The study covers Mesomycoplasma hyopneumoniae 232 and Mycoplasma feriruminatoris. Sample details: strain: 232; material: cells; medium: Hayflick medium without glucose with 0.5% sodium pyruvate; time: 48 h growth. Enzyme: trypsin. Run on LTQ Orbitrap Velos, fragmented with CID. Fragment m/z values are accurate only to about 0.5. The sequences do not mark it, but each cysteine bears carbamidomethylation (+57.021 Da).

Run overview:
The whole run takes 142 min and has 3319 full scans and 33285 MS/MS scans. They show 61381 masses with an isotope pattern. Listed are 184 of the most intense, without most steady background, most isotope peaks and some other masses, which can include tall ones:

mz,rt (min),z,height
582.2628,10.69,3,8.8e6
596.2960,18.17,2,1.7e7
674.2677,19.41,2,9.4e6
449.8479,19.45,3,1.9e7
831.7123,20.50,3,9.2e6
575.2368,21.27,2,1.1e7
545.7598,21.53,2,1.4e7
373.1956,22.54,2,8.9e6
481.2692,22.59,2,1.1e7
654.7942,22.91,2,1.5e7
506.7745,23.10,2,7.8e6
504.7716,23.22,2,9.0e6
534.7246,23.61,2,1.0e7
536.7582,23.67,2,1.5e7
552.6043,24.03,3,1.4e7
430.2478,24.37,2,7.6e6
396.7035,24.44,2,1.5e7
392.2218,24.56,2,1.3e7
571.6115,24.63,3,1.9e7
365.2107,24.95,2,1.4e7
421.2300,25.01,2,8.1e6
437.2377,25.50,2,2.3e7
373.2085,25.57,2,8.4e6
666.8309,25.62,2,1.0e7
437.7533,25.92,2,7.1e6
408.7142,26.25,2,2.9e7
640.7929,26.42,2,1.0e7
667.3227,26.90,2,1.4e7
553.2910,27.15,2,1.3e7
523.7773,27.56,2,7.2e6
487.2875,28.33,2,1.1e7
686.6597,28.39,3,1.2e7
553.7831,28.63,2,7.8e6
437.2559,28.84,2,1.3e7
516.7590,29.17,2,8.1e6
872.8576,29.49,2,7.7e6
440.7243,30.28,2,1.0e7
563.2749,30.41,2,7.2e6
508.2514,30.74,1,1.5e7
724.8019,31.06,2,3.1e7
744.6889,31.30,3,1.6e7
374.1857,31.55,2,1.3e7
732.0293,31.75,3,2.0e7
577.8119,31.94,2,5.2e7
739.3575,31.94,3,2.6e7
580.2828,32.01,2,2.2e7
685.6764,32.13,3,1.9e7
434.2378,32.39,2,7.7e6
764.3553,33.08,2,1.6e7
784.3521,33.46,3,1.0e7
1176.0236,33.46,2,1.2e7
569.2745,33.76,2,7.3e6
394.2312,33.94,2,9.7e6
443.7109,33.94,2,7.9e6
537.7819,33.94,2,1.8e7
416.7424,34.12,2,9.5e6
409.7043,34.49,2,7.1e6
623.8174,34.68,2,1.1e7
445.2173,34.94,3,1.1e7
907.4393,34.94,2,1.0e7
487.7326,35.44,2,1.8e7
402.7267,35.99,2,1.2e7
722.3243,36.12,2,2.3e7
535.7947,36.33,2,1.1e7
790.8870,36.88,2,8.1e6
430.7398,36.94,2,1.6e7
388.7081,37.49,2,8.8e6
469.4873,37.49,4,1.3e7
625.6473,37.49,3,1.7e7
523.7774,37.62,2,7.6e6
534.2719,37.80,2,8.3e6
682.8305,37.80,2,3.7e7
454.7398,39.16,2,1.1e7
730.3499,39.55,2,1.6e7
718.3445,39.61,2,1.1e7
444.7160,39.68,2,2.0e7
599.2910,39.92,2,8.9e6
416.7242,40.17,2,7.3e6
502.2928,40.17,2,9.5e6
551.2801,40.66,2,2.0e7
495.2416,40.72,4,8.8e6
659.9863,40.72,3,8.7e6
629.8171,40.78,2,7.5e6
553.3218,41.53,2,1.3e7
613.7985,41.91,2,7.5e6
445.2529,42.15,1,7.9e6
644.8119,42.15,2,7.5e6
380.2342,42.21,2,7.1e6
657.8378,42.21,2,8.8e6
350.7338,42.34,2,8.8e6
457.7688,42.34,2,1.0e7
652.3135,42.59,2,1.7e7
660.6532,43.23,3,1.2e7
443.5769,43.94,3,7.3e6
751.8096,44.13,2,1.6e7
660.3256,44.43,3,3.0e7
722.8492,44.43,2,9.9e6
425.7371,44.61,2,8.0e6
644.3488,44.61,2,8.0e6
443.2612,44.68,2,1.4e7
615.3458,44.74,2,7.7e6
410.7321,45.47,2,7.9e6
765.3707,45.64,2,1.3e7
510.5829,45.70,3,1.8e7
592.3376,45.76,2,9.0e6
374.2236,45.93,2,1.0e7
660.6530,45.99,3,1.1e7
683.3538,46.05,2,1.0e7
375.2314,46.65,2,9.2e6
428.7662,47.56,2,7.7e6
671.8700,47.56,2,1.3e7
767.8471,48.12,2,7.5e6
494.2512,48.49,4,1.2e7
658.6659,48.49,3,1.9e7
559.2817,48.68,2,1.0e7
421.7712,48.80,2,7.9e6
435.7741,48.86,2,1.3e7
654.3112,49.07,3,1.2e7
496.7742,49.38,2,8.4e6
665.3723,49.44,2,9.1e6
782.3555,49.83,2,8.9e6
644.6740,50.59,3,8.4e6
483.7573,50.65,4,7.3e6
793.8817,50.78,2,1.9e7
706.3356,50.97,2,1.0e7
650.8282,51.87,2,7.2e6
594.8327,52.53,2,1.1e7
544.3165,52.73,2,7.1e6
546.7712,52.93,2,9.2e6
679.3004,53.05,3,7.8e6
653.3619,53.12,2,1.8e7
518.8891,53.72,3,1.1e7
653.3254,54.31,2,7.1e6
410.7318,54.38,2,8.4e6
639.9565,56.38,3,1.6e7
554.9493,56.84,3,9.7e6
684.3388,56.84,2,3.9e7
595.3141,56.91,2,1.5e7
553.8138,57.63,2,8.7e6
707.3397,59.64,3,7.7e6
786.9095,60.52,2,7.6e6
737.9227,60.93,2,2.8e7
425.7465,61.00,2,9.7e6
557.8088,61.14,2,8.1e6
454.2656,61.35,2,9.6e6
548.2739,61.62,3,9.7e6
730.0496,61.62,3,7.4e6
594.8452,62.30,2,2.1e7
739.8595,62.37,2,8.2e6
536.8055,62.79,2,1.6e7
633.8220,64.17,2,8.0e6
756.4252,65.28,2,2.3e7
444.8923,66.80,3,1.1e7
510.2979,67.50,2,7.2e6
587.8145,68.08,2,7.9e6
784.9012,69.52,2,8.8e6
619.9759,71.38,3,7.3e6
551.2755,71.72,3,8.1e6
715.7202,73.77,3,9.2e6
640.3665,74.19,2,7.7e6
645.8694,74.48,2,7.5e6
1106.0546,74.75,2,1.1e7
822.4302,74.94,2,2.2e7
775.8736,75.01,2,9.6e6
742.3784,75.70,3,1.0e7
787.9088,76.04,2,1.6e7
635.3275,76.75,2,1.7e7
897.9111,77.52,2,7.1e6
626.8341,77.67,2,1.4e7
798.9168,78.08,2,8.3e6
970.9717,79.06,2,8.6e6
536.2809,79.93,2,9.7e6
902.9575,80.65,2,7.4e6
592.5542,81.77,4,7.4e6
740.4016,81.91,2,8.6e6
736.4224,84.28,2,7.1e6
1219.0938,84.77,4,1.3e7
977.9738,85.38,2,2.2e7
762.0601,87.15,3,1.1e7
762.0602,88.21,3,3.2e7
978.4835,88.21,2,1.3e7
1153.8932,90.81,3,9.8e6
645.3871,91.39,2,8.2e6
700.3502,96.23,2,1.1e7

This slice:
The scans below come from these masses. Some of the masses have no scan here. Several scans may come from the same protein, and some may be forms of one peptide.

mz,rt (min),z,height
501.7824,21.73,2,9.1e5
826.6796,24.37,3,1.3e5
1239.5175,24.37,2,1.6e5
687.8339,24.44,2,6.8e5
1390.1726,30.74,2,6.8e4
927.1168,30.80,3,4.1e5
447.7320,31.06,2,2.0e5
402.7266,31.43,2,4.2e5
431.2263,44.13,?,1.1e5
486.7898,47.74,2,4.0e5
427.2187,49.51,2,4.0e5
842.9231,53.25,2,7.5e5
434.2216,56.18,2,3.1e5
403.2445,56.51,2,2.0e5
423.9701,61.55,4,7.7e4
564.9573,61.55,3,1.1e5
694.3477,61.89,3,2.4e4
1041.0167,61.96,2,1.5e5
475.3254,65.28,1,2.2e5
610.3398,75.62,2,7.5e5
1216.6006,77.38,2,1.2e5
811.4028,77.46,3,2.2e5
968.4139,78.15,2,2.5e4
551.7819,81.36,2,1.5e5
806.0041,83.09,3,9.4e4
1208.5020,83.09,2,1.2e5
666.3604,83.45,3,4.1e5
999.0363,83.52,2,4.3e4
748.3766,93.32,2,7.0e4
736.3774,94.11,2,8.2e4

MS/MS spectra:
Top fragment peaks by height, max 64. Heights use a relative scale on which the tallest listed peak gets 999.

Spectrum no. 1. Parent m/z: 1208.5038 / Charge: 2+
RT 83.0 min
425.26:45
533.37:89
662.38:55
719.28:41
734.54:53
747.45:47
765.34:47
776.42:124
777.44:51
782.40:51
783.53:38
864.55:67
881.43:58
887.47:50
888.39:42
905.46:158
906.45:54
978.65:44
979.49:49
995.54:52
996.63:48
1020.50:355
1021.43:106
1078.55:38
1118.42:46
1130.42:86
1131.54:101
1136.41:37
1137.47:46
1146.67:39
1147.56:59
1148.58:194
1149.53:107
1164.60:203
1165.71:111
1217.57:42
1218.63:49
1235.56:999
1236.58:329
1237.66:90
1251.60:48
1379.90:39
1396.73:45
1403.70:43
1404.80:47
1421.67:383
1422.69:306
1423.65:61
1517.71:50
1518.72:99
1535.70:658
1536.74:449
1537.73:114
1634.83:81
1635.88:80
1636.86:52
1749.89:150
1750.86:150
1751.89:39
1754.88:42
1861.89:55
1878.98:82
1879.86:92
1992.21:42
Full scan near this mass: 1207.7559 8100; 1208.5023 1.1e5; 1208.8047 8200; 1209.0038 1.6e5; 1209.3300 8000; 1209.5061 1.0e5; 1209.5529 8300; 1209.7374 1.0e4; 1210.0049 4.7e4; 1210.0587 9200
Plausible peptides:
1) FNYLEDVNWSQDENEDADGR, almost certain
Source protein: DUF1410 domain-containing protein (mhp447, Q600K8, Mesomycoplasma hyopneumoniae)
Fragment ions:
425.26: b3
533.37: y5
662.38: y6
765.34: b6-NH3
776.42: y7
777.44: y7 isotope
782.40: b6
864.55: b7-NH3
881.43: b7
887.47: y8-H2O
905.46: y8
906.45: y8 isotope
978.65: b8-NH3
995.54: b8
1020.50: y9
1021.43: y9 isotope
1131.54: y10-NH3
1148.58: y10
1149.53: y10 isotope
1164.60: b9-NH3
1165.71: b9-NH3 isotope
1217.57: y11-H2O
1218.63: y11-NH3
1235.56: y11
1236.58: y11 isotope
1251.60: b10-NH3
1396.73: b11
1403.70: y12-H2O
1421.67: y12
1422.69: y12 isotope
1517.71: y13-H2O
1518.72: y13-NH3
1535.70: y13
1536.74: y13 isotope
1634.83: y14
1635.88: y14 isotope
1749.89: y15
1750.86: y15 isotope
1754.88: b14
1861.89: y16-NH3
1878.98: y16
1879.86: y16 isotope

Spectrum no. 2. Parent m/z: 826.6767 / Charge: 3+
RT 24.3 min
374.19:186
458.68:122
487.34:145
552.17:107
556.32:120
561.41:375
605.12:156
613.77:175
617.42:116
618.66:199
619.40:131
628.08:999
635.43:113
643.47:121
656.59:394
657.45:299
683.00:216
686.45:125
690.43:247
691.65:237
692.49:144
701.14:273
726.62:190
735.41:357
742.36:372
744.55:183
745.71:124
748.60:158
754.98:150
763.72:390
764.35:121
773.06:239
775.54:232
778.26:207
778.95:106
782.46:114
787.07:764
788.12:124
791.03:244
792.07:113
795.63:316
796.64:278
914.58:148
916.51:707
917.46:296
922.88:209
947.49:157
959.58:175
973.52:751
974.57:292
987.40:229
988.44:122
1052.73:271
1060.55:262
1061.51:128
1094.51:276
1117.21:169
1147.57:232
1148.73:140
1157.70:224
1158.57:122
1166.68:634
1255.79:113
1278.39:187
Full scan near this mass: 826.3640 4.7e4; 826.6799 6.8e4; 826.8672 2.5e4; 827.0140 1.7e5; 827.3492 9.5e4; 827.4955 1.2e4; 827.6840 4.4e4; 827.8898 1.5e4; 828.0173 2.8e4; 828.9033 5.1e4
Plausible peptides:
1) TGSSSSQSSSSSSSSSSGPEEGEEVK, highly likely
Source protein: DUF1410 domain-containing protein (mhp447, Q600K8, Mesomycoplasma hyopneumoniae)
Fragment ions:
487.34: y4-NH3 or y9 2+
561.41: y5
613.77: b14-H2O 2+
635.43: b7
690.43: y6
744.55: b17-H2O 2+
748.60: y15 2+
773.06: b18-H2O 2+
916.51: y8
917.46: y8 isotope
959.58: b21 2+
973.52: y9
974.57: y9 isotope
1052.73: b23 2+
1060.55: y10
1061.51: y10 isotope
1117.21: y23 2+ or b24 2+
1147.57: y11
1148.73: y11 isotope
1157.70: b25-H2O 2+ or b13
1166.68: b25 2+

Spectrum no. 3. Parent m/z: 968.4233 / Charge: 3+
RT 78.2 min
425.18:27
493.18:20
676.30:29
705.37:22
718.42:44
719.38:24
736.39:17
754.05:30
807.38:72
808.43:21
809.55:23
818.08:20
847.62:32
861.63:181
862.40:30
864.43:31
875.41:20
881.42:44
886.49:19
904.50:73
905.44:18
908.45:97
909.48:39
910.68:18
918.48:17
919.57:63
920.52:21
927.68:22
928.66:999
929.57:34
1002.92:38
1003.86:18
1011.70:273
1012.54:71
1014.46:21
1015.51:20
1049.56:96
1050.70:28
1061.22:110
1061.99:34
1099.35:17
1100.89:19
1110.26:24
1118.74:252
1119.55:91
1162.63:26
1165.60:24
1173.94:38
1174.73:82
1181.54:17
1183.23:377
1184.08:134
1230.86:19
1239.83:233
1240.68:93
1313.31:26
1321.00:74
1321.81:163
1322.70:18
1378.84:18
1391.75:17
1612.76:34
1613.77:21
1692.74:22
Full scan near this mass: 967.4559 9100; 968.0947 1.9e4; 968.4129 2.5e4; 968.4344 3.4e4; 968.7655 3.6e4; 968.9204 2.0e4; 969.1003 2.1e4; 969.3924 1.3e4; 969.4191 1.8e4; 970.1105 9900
Plausible peptides:
1) FNYLEDVNWSQ(deam)DENEDADGRSGTIK, less likely
2) FNYLEDVN(deam)WSQDENEDADGRSGTIK, less likely
3) FNYLEDVNWSQDEN(deam)EDADGRSGTIK, less likely
4) FNYLEDVNWSQDENEDADGRSGTIK selected as M+1, less likely
Source protein: DUF1410 domain-containing protein (mhp447, Q600K8, Mesomycoplasma hyopneumoniae)
Fragment ions for the first candidate:
425.18: b3
718.42: y7
719.38: y7 isotope
754.05: y14 2+
809.55: y15-H2O 2+
861.63: y16 2+
864.43: b7-NH3
881.42: b7
904.50: y9
905.44: y9 isotope
919.57: y24 3+
1002.92: y18-H2O 2+
1011.70: y18 2+
1061.22: y19 2+
1118.74: y20 2+
1174.73: y21-H2O 2+
1181.54: b9
1183.23: y21 2+
1239.83: y22 2+
1321.81: y23 2+

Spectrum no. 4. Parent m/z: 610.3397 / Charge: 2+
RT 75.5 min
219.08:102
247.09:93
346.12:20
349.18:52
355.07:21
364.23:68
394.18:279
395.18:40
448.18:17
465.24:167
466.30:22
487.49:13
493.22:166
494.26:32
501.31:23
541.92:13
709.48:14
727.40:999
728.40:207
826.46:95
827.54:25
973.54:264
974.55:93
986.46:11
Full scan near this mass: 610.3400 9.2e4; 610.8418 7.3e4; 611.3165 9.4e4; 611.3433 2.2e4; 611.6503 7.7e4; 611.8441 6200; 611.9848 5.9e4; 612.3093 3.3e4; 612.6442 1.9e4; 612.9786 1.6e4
Plausible peptides:
1) FVFVPEGPISK, almost certain
Source protein: DUF1410 domain-containing protein (mhp447, Q600K8, Mesomycoplasma hyopneumoniae)
Fragment ions:
219.08: a2
247.09: b2
364.23: y7 2+
394.18: b3
395.18: b3 isotope
465.24: a4
493.22: b4
494.26: b4 isotope
501.31: y5
727.40: y7
728.40: y7 isotope
826.46: y8
827.54: y8 isotope
973.54: y9
974.55: y9 isotope
986.46: b9

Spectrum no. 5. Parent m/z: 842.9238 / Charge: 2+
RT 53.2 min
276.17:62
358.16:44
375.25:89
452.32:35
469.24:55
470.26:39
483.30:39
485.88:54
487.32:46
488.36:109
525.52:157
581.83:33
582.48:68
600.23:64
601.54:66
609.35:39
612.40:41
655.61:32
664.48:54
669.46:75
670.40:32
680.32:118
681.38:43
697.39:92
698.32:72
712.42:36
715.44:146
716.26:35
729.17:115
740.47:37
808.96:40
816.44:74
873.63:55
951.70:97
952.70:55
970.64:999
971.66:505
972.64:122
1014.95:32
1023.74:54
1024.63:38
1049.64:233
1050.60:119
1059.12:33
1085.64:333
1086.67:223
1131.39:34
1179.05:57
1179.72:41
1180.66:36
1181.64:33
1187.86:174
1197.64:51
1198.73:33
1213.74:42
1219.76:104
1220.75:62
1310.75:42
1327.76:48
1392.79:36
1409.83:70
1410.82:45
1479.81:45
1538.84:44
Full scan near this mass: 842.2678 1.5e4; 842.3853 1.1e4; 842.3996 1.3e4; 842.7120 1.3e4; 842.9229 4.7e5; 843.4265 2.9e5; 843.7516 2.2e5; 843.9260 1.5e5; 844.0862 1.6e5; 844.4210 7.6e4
Plausible peptides:
1) EVENQDPGSQILVEK, almost certain
Source protein: DUF1410 domain-containing protein (mhp447, Q600K8, Mesomycoplasma hyopneumoniae)
Fragment ions:
276.17: y2
375.25: y3
485.88: y9 2+
488.36: y4
582.48: b5-H2O
600.23: b5
601.54: y5
664.48: y12 2+
697.39: b6-H2O
712.42: y6-NH3
715.44: b6
716.26: b6 isotope
729.17: y13 2+
816.44: y7
873.63: y8
970.64: y9
971.66: y9 isotope
1085.64: y10
1086.67: y10 isotope
1179.72: b11-H2O
1197.64: b11
1198.73: b11 isotope
1213.74: y11
1327.76: y12
1392.79: b13-NH3
1409.83: b13
1410.82: b13 isotope

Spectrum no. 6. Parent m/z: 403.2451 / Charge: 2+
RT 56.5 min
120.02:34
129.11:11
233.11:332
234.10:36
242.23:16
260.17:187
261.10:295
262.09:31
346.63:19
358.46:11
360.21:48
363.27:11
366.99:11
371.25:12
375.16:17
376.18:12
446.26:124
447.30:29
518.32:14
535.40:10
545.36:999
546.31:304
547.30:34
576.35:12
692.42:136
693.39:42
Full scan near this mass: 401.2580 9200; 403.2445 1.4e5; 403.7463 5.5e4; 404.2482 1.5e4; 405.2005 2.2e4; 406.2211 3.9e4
Plausible peptides:
1) IFVADIK, almost certain
Source protein: DUF1410 domain-containing protein (mhp447, Q600K8, Mesomycoplasma hyopneumoniae)
Fragment ions:
120.02: immonium F
233.11: a2
260.17: y2
261.10: b2
360.21: b3
446.26: y4
447.30: y4 isotope
545.36: y5
692.42: y6
693.39: y6 isotope

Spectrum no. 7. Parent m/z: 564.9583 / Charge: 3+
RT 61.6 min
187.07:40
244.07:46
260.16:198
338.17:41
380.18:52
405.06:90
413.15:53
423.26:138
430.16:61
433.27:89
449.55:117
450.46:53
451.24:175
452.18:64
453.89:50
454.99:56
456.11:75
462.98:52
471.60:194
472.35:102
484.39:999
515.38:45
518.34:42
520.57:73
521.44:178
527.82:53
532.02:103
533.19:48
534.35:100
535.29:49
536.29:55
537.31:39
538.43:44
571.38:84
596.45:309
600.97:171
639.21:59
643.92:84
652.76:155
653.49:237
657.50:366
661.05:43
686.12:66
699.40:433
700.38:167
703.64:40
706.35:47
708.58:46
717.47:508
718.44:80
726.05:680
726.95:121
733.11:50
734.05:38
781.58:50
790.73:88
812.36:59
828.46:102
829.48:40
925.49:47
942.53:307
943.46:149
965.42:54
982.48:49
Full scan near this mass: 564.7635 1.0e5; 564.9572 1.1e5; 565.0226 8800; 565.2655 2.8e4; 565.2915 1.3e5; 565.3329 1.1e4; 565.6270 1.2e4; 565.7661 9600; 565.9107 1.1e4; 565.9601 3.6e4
Plausible peptides:
1) LEHLDRFETYEIK, almost certain
Source protein: DUF1410 domain-containing protein (mhp447, Q600K8, Mesomycoplasma hyopneumoniae)
Fragment ions:
260.16: y2
380.18: b3
484.39: y11 3+
534.35: y4-H2O or y8-H2O 2+
571.38: b9 2+
600.97: y9 2+
643.92: b10-H2O 2+
652.76: b10 2+
653.49: y5
657.50: y10 2+
717.47: b11 2+
726.05: y11 2+
790.73: y12 2+

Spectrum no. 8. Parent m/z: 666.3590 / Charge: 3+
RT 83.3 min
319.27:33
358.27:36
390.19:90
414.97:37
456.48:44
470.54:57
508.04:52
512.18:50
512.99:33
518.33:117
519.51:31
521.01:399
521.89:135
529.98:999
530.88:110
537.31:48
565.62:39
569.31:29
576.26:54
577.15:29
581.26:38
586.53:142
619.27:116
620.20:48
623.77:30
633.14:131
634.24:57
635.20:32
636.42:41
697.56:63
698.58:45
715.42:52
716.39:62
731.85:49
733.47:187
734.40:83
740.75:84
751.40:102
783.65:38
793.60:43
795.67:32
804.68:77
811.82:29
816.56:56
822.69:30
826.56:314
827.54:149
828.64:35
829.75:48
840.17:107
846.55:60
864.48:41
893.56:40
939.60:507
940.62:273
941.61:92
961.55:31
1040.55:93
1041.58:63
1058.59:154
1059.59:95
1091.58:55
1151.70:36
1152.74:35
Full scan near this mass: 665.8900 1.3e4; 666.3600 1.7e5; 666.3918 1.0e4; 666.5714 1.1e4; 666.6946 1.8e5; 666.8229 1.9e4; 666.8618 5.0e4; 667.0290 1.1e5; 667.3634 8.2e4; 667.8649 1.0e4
Plausible peptides:
1) KLEIGGVEIPDLNTQAGSR, almost certain
Source protein: DUF1410 domain-containing protein (mhp447, Q600K8, Mesomycoplasma hyopneumoniae)
Fragment ions:
319.27: y3
390.19: y4
518.33: y5
519.51: y5 isotope
521.01: y10-H2O 2+
529.98: y10 2+
586.53: y11 2+
619.27: y6
620.20: y6 isotope
633.14: b12 2+
697.56: b7
715.42: y7-H2O
716.39: y7-NH3
733.47: y7
734.40: y7 isotope
740.75: b14 2+
804.68: b15 2+
826.56: b8
827.54: b8 isotope
840.17: b16 2+
846.55: y8
939.60: b9
940.62: b9 isotope
961.55: y9
1040.55: y10-H2O
1058.59: y10
1059.59: y10 isotope
1151.70: b11

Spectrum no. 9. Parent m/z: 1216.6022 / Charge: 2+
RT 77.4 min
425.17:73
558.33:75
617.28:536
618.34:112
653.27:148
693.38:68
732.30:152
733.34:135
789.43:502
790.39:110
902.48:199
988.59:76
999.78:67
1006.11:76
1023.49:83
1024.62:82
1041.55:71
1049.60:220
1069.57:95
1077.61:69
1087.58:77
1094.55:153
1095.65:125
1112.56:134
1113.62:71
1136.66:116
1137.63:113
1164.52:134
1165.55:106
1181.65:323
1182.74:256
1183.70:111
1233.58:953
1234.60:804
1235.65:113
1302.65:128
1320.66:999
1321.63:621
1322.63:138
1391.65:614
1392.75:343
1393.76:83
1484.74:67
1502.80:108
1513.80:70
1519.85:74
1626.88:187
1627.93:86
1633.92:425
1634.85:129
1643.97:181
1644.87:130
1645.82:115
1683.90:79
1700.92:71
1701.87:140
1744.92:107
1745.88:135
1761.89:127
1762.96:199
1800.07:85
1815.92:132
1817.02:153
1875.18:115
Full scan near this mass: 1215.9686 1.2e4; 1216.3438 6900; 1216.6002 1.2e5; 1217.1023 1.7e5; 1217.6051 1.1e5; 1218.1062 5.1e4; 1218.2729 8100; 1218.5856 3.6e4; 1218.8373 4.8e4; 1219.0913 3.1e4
Plausible peptides:
1) IDTIDIQNQASPSFLGN(deam)GGQEVK, highly likely
Source protein: DUF1410 domain-containing protein (mhp447, Q600K8, Mesomycoplasma hyopneumoniae)
Fragment ions:
425.17: b4-H2O
558.33: b5
617.28: y6
618.34: y6 isotope
653.27: b6-H2O
732.30: y7
789.43: y8
790.39: y8 isotope
902.48: y9
1023.49: b9-H2O
1041.55: b9
1049.60: y10
1094.55: b10-H2O
1112.56: b10
1113.62: b10 isotope
1136.66: y11
1181.65: b11-H2O
1182.74: b11-H2O isotope
1233.58: y12
1234.60: y12 isotope
1302.65: y13-H2O
1320.66: y13
1321.63: y13 isotope
1391.65: y14
1392.75: y14 isotope
1502.80: y15-NH3 or a14
1513.80: b14-NH3
1519.85: y15
1626.88: b15-NH3
1627.93: b15-NH3 isotope
1633.92: y16
1634.85: y16 isotope
1643.97: b15
1644.87: b15 isotope
1683.90: b16-NH3
1700.92: b16
1744.92: y17-NH3
1745.88: y17-NH3 isotope
1761.89: y17
1815.92: b17
1817.02: b17 isotope
1875.18: y18

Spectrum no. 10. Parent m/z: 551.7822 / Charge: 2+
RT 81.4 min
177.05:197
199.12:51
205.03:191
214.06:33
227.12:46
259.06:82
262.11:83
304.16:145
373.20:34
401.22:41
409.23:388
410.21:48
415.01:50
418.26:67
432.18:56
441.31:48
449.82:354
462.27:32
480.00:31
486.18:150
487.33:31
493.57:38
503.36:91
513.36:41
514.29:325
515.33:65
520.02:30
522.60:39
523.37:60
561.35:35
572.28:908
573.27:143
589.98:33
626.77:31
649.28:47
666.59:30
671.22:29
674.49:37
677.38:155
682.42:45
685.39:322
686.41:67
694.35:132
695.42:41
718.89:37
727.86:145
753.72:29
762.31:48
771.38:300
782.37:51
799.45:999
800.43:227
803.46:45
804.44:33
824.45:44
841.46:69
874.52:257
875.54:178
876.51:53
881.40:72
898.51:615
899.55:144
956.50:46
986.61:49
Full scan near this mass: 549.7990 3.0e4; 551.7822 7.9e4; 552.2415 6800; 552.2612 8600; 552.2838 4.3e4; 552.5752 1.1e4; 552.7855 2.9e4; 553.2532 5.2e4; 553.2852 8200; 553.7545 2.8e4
Plausible peptides:
1) GFVNLYFDK, almost certain
Source protein: DUF1410 domain-containing protein (mhp447, Q600K8, Mesomycoplasma hyopneumoniae)
Fragment ions:
177.05: a2
205.03: b2
262.11: y2
304.16: b3
401.22: b4-NH3
409.23: y3
410.21: y3 isotope
418.26: b4
449.82: y7 2+
503.36: a5
513.36: b5-H2O
514.29: b5-NH3 or y8-H2O 2+
523.37: y8 2+
572.28: y4
573.27: y4 isotope
677.38: b6-NH3
685.39: y5
686.41: y5 isotope
694.35: b6
695.42: b6 isotope
782.37: y6-NH3
799.45: y6
800.43: y6 isotope
824.45: b7-NH3
841.46: b7
881.40: y7-NH3
898.51: y7
899.55: y7 isotope
956.50: b8

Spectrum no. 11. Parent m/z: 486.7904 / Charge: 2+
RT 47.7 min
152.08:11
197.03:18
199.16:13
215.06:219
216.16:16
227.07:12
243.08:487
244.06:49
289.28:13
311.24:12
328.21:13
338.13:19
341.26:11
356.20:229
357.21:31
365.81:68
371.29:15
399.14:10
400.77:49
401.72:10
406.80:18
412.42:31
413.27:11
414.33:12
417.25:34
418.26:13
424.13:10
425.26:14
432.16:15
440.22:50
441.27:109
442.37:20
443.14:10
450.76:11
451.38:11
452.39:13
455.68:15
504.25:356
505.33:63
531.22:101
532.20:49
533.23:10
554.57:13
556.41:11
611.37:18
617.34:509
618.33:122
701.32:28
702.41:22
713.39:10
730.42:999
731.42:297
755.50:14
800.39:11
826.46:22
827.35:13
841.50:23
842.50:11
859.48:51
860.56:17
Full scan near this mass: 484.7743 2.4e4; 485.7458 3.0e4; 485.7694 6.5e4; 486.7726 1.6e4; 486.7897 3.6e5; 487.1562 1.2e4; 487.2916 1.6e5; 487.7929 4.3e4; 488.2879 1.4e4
Plausible peptides:
1) LEIISQAAK, almost certain
Source protein: DUF1410 domain-containing protein (mhp447, Q600K8, Mesomycoplasma hyopneumoniae)
Fragment ions:
215.06: a2
243.08: b2
356.20: b3
357.21: b3 isotope
365.81: y7 2+
417.25: y4
418.26: y4 isotope
441.27: a4
504.25: y5
505.33: y5 isotope
617.34: y6
618.33: y6 isotope
730.42: y7
731.42: y7 isotope
826.46: b8
827.35: b8 isotope
841.50: y8-H2O
842.50: y8-H2O isotope
859.48: y8
860.56: y8 isotope

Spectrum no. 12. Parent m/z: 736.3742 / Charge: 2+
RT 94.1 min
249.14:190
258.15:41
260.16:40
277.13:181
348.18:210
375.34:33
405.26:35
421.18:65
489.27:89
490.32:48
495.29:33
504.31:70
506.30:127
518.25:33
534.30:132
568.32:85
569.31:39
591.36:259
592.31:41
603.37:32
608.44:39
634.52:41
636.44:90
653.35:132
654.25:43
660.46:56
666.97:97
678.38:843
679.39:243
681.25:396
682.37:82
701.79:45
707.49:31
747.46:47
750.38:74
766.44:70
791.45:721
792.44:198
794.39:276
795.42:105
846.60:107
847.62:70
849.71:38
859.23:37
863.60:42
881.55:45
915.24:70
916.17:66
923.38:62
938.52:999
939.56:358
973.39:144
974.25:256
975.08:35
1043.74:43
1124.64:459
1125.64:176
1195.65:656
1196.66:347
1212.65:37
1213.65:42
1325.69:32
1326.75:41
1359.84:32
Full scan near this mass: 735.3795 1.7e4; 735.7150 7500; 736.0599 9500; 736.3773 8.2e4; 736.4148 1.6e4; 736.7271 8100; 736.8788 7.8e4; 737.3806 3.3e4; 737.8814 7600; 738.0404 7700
Plausible peptides:
1) IYAWFISSEDLK, almost certain
Source protein: DUF1410 domain-containing protein (mhp447, Q600K8, Mesomycoplasma hyopneumoniae)
Fragment ions:
249.14: a2
277.13: b2
348.18: b3
375.34: y3
504.31: y4
506.30: a4
534.30: b4
591.36: y5
592.31: y5 isotope
653.35: a5
660.46: y6-H2O
678.38: y6
679.39: y6 isotope
681.25: b5
682.37: b5 isotope
766.44: a6
791.45: y7
792.44: y7 isotope
794.39: b6
795.42: b6 isotope
863.60: b7-H2O
881.55: b7
938.52: y8
939.56: y8 isotope
1124.64: y9
1125.64: y9 isotope
1195.65: y10
1196.66: y10 isotope
1212.65: b10
1325.69: b11

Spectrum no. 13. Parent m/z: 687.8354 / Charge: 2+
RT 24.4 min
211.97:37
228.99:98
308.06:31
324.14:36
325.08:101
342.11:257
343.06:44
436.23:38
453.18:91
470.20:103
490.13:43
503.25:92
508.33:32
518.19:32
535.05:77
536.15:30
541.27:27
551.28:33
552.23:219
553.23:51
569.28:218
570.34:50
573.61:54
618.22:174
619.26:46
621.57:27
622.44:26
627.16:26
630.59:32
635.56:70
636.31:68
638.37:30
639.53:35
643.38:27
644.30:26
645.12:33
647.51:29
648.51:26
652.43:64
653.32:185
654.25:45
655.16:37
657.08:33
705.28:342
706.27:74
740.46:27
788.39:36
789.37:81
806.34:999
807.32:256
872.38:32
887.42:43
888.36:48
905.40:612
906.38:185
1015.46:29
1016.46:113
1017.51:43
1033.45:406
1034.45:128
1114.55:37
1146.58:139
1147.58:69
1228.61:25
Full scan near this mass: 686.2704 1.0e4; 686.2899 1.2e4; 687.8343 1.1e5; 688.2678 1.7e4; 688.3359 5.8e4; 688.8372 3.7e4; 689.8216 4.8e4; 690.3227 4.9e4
Plausible peptides:
1) NNLQVTSDNQNK, almost certain
Source protein: DUF1410 domain-containing protein (mhp447, Q600K8, Mesomycoplasma hyopneumoniae)
Fragment ions:
211.97: b2-NH3
228.99: b2
324.14: b3-H2O
325.08: b3-NH3
342.11: b3
453.18: b4-NH3
470.20: b4
503.25: y4
541.27: a5
551.28: b5-H2O
552.23: b5-NH3
553.23: b5-NH3 isotope
569.28: b5
570.34: b5 isotope
618.22: y5
619.26: y5 isotope
652.43: b6-H2O
653.32: b6-NH3
654.25: b6-NH3 isotope
705.28: y6
706.27: y6 isotope
788.39: y7-H2O
789.37: y7-NH3
806.34: y7
807.32: y7 isotope
872.38: b8
887.42: y8-H2O
888.36: y8-NH3
905.40: y8
906.38: y8 isotope
1015.46: y9-H2O
1016.46: y9-NH3
1017.51: y9-NH3 isotope
1033.45: y9
1034.45: y9 isotope
1114.55: b10
1146.58: y10
1147.58: y10 isotope
1228.61: b11

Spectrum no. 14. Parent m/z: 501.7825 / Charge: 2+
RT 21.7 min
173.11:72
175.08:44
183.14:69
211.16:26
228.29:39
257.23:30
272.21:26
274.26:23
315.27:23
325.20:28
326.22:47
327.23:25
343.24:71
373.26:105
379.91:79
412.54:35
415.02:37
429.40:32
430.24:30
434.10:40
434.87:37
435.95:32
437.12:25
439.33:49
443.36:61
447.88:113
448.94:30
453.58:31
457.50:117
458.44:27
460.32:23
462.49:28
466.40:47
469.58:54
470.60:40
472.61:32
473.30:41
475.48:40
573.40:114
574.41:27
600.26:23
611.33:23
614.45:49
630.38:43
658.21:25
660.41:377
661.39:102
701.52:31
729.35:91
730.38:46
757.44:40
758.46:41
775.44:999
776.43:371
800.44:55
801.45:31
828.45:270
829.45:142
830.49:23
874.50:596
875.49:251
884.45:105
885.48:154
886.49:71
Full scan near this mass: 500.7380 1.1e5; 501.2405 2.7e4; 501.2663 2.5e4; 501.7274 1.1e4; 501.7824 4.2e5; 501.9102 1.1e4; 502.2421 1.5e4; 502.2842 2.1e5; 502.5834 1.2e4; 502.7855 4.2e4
Plausible peptides:
1) KVDSAEVVR, almost certain
Source protein: DUF1410 domain-containing protein (mhp447, Q600K8, Mesomycoplasma hyopneumoniae)
Fragment ions:
175.08: y1
211.16: b2-NH3
228.29: b2
257.23: y2-NH3
274.26: y2
315.27: a3
325.20: b3-H2O
326.22: b3-NH3
343.24: b3
373.26: y3
473.30: a5
573.40: y5
574.41: y5 isotope
630.38: b6
660.41: y6
661.39: y6 isotope
729.35: b7
730.38: b7 isotope
757.44: y7-H2O
758.46: y7-NH3
775.44: y7
776.43: y7 isotope
800.44: a8
828.45: b8
829.45: b8 isotope
874.50: y8
875.49: y8 isotope

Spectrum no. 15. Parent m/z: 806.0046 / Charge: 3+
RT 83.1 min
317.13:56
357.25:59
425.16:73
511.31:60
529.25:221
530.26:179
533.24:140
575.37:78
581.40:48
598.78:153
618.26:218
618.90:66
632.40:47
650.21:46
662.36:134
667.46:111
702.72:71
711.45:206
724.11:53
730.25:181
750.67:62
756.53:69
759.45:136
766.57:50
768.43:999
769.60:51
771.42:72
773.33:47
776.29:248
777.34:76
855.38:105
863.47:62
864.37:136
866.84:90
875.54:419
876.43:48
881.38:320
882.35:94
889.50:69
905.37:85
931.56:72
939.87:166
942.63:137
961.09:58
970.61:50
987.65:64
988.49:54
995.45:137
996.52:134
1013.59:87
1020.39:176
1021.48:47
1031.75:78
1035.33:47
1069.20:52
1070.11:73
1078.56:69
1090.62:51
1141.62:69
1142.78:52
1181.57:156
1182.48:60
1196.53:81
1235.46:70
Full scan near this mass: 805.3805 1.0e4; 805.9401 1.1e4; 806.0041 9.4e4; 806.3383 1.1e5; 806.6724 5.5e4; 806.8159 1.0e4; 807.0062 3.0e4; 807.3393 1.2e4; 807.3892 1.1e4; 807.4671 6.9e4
The same neutral mass as scan 1, at another charge and at about the same time. Shared peaks include scan 1's b7, b8, y5, y6, y7, y8, y9 and y11.
Plausible peptides:
1) FNYLEDVNWSQDENEDADGR, almost certain
Source protein: DUF1410 domain-containing protein (mhp447, Q600K8, Mesomycoplasma hyopneumoniae)
Fragment ions:
425.16: b3
533.24: y5
618.26: y11 2+
662.36: y6
667.46: b5
711.45: y12 2+
756.53: b12 2+
759.45: y13-H2O 2+ or y7-NH3
768.43: y13 2+
776.29: y7
777.34: y7 isotope
863.47: b7-H2O
864.37: b7-NH3
866.84: y15-NH3 2+ or y15-H2O 2+
875.54: y15 2+
881.38: b7
882.35: b7 isotope
905.37: y8
939.87: y16 2+
942.63: b15 2+
995.45: b8
1020.39: y9
1021.48: y9 isotope
1181.57: b9
1182.48: b9 isotope
1235.46: y11

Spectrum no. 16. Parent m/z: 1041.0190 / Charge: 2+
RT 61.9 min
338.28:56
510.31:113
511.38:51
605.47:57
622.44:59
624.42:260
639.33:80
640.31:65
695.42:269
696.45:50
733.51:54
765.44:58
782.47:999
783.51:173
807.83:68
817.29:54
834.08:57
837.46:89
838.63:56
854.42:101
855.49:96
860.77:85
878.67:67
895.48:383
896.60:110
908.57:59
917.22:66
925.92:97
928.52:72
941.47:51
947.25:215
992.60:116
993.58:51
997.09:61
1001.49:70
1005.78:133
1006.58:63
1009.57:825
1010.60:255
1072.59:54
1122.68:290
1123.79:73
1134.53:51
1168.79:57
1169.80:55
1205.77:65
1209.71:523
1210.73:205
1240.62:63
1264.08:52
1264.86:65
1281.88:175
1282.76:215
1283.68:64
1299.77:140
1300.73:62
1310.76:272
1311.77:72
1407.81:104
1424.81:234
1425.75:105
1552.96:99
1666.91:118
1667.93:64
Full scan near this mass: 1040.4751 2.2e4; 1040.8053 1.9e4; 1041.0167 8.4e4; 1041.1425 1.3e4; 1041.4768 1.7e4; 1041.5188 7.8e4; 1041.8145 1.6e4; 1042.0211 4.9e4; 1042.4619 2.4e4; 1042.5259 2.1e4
Plausible peptides:
1) ETLANQNTSLNLSANTAYR, almost certain
Source protein: DUF1410 domain-containing protein (mhp447, Q600K8, Mesomycoplasma hyopneumoniae)
Fragment ions:
338.28: y2
510.31: y4
605.47: y11 2+
624.42: y5
639.33: b6-H2O
695.42: y6
696.45: y6 isotope
765.44: y7-NH3
782.47: y7
783.51: y7 isotope
834.08: y15 2+
854.42: b8-H2O
895.48: y8
896.60: y8 isotope
925.92: y17 2+
941.47: b9-H2O
992.60: y9-NH3
993.58: y9-NH3 isotope
1009.57: y9
1010.60: y9 isotope
1072.59: b10
1122.68: y10
1123.79: y10 isotope
1168.79: b11-H2O
1209.71: y11
1210.73: y11 isotope
1282.76: b12-NH3
1283.68: b12-NH3 isotope
1299.77: b12
1300.73: b12 isotope
1310.76: y12
1311.77: y12 isotope
1407.81: y13-NH3
1424.81: y13
1425.75: y13 isotope
1552.96: y14
1666.91: y15
1667.93: y15 isotope

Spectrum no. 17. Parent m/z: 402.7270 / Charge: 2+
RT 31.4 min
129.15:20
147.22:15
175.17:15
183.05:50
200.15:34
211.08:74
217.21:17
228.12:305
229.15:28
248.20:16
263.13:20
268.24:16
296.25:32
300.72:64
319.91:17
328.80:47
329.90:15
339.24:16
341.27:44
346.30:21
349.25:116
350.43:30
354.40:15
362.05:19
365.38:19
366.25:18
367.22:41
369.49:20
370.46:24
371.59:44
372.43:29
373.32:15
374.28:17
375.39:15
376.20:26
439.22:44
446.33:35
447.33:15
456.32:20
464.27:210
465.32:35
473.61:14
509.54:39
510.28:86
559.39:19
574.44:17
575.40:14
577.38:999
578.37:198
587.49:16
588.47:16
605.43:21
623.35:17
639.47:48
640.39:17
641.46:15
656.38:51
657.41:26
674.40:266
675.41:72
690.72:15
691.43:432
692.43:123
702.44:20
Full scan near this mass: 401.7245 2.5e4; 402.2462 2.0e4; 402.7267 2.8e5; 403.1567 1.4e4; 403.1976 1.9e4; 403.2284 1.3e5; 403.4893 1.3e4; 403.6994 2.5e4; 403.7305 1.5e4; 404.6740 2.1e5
Plausible peptides:
1) INLDTTK, almost certain
Source protein: DUF1410 domain-containing protein (mhp447, Q600K8, Mesomycoplasma hyopneumoniae)
Fragment ions:
129.15: y1-H2O
200.15: a2
211.08: b2-NH3
228.12: b2
341.27: b3
346.30: y6 2+
349.25: y3
350.43: y3 isotope
439.22: b4-NH3
446.33: y4-H2O
464.27: y4
465.32: y4 isotope
577.38: y5
578.37: y5 isotope
674.40: y6-NH3
675.41: y6-NH3 isotope
691.43: y6
692.43: y6 isotope

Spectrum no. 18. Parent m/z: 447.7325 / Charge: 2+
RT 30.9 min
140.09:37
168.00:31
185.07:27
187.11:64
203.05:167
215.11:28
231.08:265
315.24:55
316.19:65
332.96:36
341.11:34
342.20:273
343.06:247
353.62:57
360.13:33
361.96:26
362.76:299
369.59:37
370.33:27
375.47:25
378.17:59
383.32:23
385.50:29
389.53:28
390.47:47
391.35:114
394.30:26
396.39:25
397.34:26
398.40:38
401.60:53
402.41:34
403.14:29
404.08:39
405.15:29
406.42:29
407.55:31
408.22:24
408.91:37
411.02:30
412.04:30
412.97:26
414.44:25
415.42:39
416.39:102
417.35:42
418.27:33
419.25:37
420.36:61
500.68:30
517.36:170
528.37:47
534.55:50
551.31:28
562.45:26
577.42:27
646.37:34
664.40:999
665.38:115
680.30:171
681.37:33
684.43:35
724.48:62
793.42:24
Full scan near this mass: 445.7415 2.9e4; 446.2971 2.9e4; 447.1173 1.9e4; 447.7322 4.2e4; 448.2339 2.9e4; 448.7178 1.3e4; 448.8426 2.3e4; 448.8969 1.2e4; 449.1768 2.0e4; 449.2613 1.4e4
Plausible peptides:
1) TEFTTPAK, highly likely
Source protein: DUF1410 domain-containing protein (mhp447, Q600K8, Mesomycoplasma hyopneumoniae)
Fragment ions:
203.05: a2
231.08: b2
315.24: y3
360.13: b3-H2O
378.17: b3
416.39: y4
517.36: y5
646.37: y6-H2O
664.40: y6
665.38: y6 isotope
793.42: y7

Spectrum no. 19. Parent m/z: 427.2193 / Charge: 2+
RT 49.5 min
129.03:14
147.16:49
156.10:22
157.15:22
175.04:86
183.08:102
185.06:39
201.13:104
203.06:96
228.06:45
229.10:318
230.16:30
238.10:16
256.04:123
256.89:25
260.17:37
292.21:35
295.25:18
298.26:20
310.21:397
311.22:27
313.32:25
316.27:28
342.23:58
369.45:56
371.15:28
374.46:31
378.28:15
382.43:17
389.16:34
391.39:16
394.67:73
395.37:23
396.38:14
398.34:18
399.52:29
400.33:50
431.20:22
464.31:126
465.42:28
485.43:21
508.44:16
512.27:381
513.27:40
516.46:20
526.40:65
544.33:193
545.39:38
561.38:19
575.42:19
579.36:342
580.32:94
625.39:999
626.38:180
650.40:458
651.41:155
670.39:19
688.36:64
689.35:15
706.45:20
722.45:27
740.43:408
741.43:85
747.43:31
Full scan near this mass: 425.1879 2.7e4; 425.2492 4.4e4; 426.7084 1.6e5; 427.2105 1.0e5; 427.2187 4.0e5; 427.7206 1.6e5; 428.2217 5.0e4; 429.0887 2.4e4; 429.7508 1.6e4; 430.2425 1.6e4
Plausible peptides:
1) IDISDYK, more likely than not
Source protein: DUF1410 domain-containing protein (mhp447, Q600K8, Mesomycoplasma hyopneumoniae), if the peptide is right
Fragment ions:
147.16: y1
201.13: a2
229.10: b2
292.21: y2-H2O
310.21: y2
313.32: y5 2+
342.23: b3
512.27: y4
513.27: y4 isotope
544.33: b5
545.39: b5 isotope
625.39: y5
626.38: y5 isotope
722.45: y6-H2O
740.43: y6
741.43: y6 isotope

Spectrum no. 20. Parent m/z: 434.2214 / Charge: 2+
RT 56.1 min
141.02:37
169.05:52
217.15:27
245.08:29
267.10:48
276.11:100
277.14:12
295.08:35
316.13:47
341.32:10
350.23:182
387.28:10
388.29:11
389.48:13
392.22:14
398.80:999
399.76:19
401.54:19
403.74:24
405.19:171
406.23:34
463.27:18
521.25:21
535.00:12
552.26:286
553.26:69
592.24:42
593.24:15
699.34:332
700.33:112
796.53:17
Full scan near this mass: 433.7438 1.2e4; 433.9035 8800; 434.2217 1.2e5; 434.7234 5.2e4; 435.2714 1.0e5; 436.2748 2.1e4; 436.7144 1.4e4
Plausible peptides:
1) APFFETR, almost certain
Source protein: DUF1410 domain-containing protein (mhp447, Q600K8, Mesomycoplasma hyopneumoniae)
Fragment ions:
141.02: a2
169.05: b2
276.11: y2
316.13: b3
350.23: y5 2+
398.80: y6 2+
405.19: y3
406.23: y3 isotope
552.26: y4
553.26: y4 isotope
592.24: b5
593.24: b5 isotope
699.34: y5
700.33: y5 isotope

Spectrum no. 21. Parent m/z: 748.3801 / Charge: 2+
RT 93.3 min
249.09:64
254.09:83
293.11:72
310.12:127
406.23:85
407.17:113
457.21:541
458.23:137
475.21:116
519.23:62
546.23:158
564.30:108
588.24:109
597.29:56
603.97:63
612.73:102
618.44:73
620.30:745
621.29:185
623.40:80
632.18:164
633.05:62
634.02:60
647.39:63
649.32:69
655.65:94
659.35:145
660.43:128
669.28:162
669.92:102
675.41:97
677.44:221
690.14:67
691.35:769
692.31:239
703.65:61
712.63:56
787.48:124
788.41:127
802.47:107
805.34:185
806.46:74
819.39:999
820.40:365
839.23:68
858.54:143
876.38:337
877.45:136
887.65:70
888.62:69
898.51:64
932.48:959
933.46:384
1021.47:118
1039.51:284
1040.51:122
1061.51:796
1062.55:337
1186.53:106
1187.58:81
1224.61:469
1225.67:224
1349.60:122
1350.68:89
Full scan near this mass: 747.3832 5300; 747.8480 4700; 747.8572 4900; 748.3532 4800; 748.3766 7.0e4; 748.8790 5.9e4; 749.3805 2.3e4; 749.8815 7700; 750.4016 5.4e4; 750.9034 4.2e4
Plausible peptides:
1) ASLYEIQAYFYK, almost certain
Source protein: DUF1410 domain-containing protein (mhp447, Q600K8, Mesomycoplasma hyopneumoniae)
Fragment ions:
254.09: b3-H2O
293.11: y2-NH3
310.12: y2
407.17: a4
457.21: y3
458.23: y3 isotope
546.23: b5-H2O
564.30: b5
603.97: y9-H2O 2+
612.73: y9 2+
620.30: y4
621.29: y4 isotope
649.32: a6
659.35: b6-H2O
669.28: y10 2+
677.44: b6
691.35: y5
692.31: y5 isotope
787.48: b7-H2O
788.41: b7-NH3
802.47: y6-NH3
805.34: b7
806.46: b7 isotope
819.39: y6
820.40: y6 isotope
876.38: b8
877.45: b8 isotope
932.48: y7
933.46: y7 isotope
1021.47: b9-H2O
1039.51: b9
1040.51: b9 isotope
1061.51: y8
1062.55: y8 isotope
1186.53: b10
1187.58: b10 isotope
1224.61: y9
1225.67: y9 isotope
1349.60: b11
1350.68: b11 isotope

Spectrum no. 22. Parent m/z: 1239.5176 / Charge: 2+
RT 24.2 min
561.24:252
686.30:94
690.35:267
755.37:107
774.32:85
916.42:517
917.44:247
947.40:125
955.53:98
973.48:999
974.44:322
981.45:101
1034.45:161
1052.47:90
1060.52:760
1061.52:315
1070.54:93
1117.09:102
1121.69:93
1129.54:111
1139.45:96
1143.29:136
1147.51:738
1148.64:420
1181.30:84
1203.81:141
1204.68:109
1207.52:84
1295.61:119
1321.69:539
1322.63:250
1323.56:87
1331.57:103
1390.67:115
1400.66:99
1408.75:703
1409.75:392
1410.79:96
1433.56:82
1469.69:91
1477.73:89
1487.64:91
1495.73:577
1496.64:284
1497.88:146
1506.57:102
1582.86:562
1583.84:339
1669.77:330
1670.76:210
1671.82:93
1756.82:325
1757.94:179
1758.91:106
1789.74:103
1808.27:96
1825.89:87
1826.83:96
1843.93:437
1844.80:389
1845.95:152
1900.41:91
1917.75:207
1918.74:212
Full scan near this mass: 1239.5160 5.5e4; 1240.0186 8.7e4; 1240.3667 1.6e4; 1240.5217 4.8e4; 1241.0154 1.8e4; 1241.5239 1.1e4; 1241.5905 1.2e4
Same neutral mass as scan 2, in a different charge state and at about the same time. The peaks in common include scan 2's y5, y6, y8, y9, y10 and y11.
Plausible peptides:
1) TGSSSSQSSSSSSSSSSGPEEGEEVK, almost certain
Source protein: DUF1410 domain-containing protein (mhp447, Q600K8, Mesomycoplasma hyopneumoniae)
Fragment ions:
561.24: y5
690.35: y6
916.42: y8
917.44: y8 isotope
955.53: y9-H2O or a11
973.48: y9
974.44: y9 isotope
1052.47: b12-H2O
1060.52: y10
1061.52: y10 isotope
1070.54: b12
1117.09: y23 2+
1129.54: y11-H2O or a13
1139.45: b13-H2O
1147.51: y11
1148.64: y11 isotope
1321.69: y13
1322.63: y13 isotope
1331.57: b15
1390.67: y14-H2O
1400.66: b16-H2O
1408.75: y14
1409.75: y14 isotope
1477.73: y15-H2O
1487.64: b17-H2O
1495.73: y15
1496.64: y15 isotope
1582.86: y16
1583.84: y16 isotope
1669.77: y17
1670.76: y17 isotope
1756.82: y18
1757.94: y18 isotope
1825.89: y19-H2O
1843.93: y19
1844.80: y19 isotope
1917.75: b21
1918.74: b21 isotope

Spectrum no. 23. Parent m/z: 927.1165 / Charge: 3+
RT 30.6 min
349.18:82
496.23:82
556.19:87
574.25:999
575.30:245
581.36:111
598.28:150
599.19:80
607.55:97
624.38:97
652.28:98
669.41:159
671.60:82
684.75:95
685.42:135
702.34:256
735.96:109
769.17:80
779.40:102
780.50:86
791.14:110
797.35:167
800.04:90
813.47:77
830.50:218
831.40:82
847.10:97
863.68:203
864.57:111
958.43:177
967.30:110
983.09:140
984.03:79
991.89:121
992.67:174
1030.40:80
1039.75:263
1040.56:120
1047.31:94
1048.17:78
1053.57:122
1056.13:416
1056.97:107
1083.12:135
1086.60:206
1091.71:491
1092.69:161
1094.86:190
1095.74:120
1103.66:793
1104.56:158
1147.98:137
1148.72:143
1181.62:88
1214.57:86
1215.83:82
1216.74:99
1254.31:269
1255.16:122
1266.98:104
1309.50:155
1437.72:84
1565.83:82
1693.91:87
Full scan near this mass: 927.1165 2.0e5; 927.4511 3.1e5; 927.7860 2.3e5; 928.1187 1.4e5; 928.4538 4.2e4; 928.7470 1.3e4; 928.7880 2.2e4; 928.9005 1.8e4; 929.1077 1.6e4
Plausible peptides:
1) GTNPDLAQQQQQQQQQQQQPQTTK, almost certain
Source protein: DUF1410 domain-containing protein (mhp447, Q600K8, Mesomycoplasma hyopneumoniae)
Fragment ions:
349.18: y3
574.25: y5
575.30: y5 isotope
598.28: b6
652.28: b7-NH3
669.41: b7
702.34: y6
735.96: y12 2+
779.40: b8-H2O
797.35: b8
800.04: y13 2+
813.47: y7-NH3
830.50: y7
831.40: y7 isotope
958.43: y8
983.09: y16-H2O 2+
991.89: y16 2+
1039.75: b18 2+
1053.57: b10
1056.13: y17 2+
1086.60: y9
1091.71: y18 2+
1103.66: b19 2+
1147.98: y19 2+
1181.62: b11
1214.57: y10
1254.31: y21 2+
1309.50: b12
1437.72: b13
1565.83: b14

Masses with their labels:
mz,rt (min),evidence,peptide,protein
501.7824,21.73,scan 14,KVDSAEVVR,mhp447
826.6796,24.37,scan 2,TGSSSSQSSSSSSSSSSGPEEGEEVK,mhp447
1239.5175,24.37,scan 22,TGSSSSQSSSSSSSSSSGPEEGEEVK,mhp447
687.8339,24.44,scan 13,NNLQVTSDNQNK,mhp447
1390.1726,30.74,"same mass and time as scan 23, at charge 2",GTNPDLAQQQQQQQQQQQQPQTTK,mhp447
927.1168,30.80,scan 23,GTNPDLAQQQQQQQQQQQQPQTTK,mhp447
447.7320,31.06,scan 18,TEFTTPAK,mhp447
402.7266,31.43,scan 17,INLDTTK,mhp447
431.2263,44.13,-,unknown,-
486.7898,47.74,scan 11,LEIISQAAK,mhp447
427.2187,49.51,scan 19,IDISDYK (uncertain),"mhp447, if the peptide is right"
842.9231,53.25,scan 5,EVENQDPGSQILVEK,mhp447
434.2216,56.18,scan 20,APFFETR,mhp447
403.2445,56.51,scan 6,IFVADIK,mhp447
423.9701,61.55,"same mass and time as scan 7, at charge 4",LEHLDRFETYEIK,mhp447
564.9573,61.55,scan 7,LEHLDRFETYEIK,mhp447
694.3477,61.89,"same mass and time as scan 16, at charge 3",ETLANQNTSLNLSANTAYR,mhp447
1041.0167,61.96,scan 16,ETLANQNTSLNLSANTAYR,mhp447
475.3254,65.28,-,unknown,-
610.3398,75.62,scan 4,FVFVPEGPISK,mhp447
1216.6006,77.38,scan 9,IDTIDIQNQASPSFLGN(deam)GGQEVK,mhp447
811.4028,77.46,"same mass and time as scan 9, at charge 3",IDTIDIQNQASPSFLGN(deam)GGQEVK,mhp447
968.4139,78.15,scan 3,FNYLEDVNWSQ(deam)DENEDADGRSGTIK (modification uncertain),mhp447
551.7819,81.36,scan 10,GFVNLYFDK,mhp447
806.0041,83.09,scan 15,FNYLEDVNWSQDENEDADGR,mhp447
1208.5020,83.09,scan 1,FNYLEDVNWSQDENEDADGR,mhp447
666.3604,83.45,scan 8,KLEIGGVEIPDLNTQAGSR,mhp447
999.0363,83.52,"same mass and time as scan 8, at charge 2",KLEIGGVEIPDLNTQAGSR,mhp447
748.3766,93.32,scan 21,ASLYEIQAYFYK,mhp447
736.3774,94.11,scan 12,IYAWFISSEDLK,mhp447

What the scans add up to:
- Scans 1, 2, 3, 4, 5, 6, 7, 8, 9, 10, 11, 12, 13, 14, 15, 16, 17, 18, 20, 21, 22 and 23: 20 peptides of DUF1410 domain-containing protein (mhp447, Q600K8, Mesomycoplasma hyopneumoniae). These scans cover residues 2355-2366, 2387-2395, 2420-2431, 2448-2455, 2502-2536, 2542-2560, 2591-2622, 2629-2635, 2638-2662, 2714-2745, 2764-2770, 2776-2810, 2826-2852 and 2860-2866 of its 3969 residues. Scan 19 may belong here too.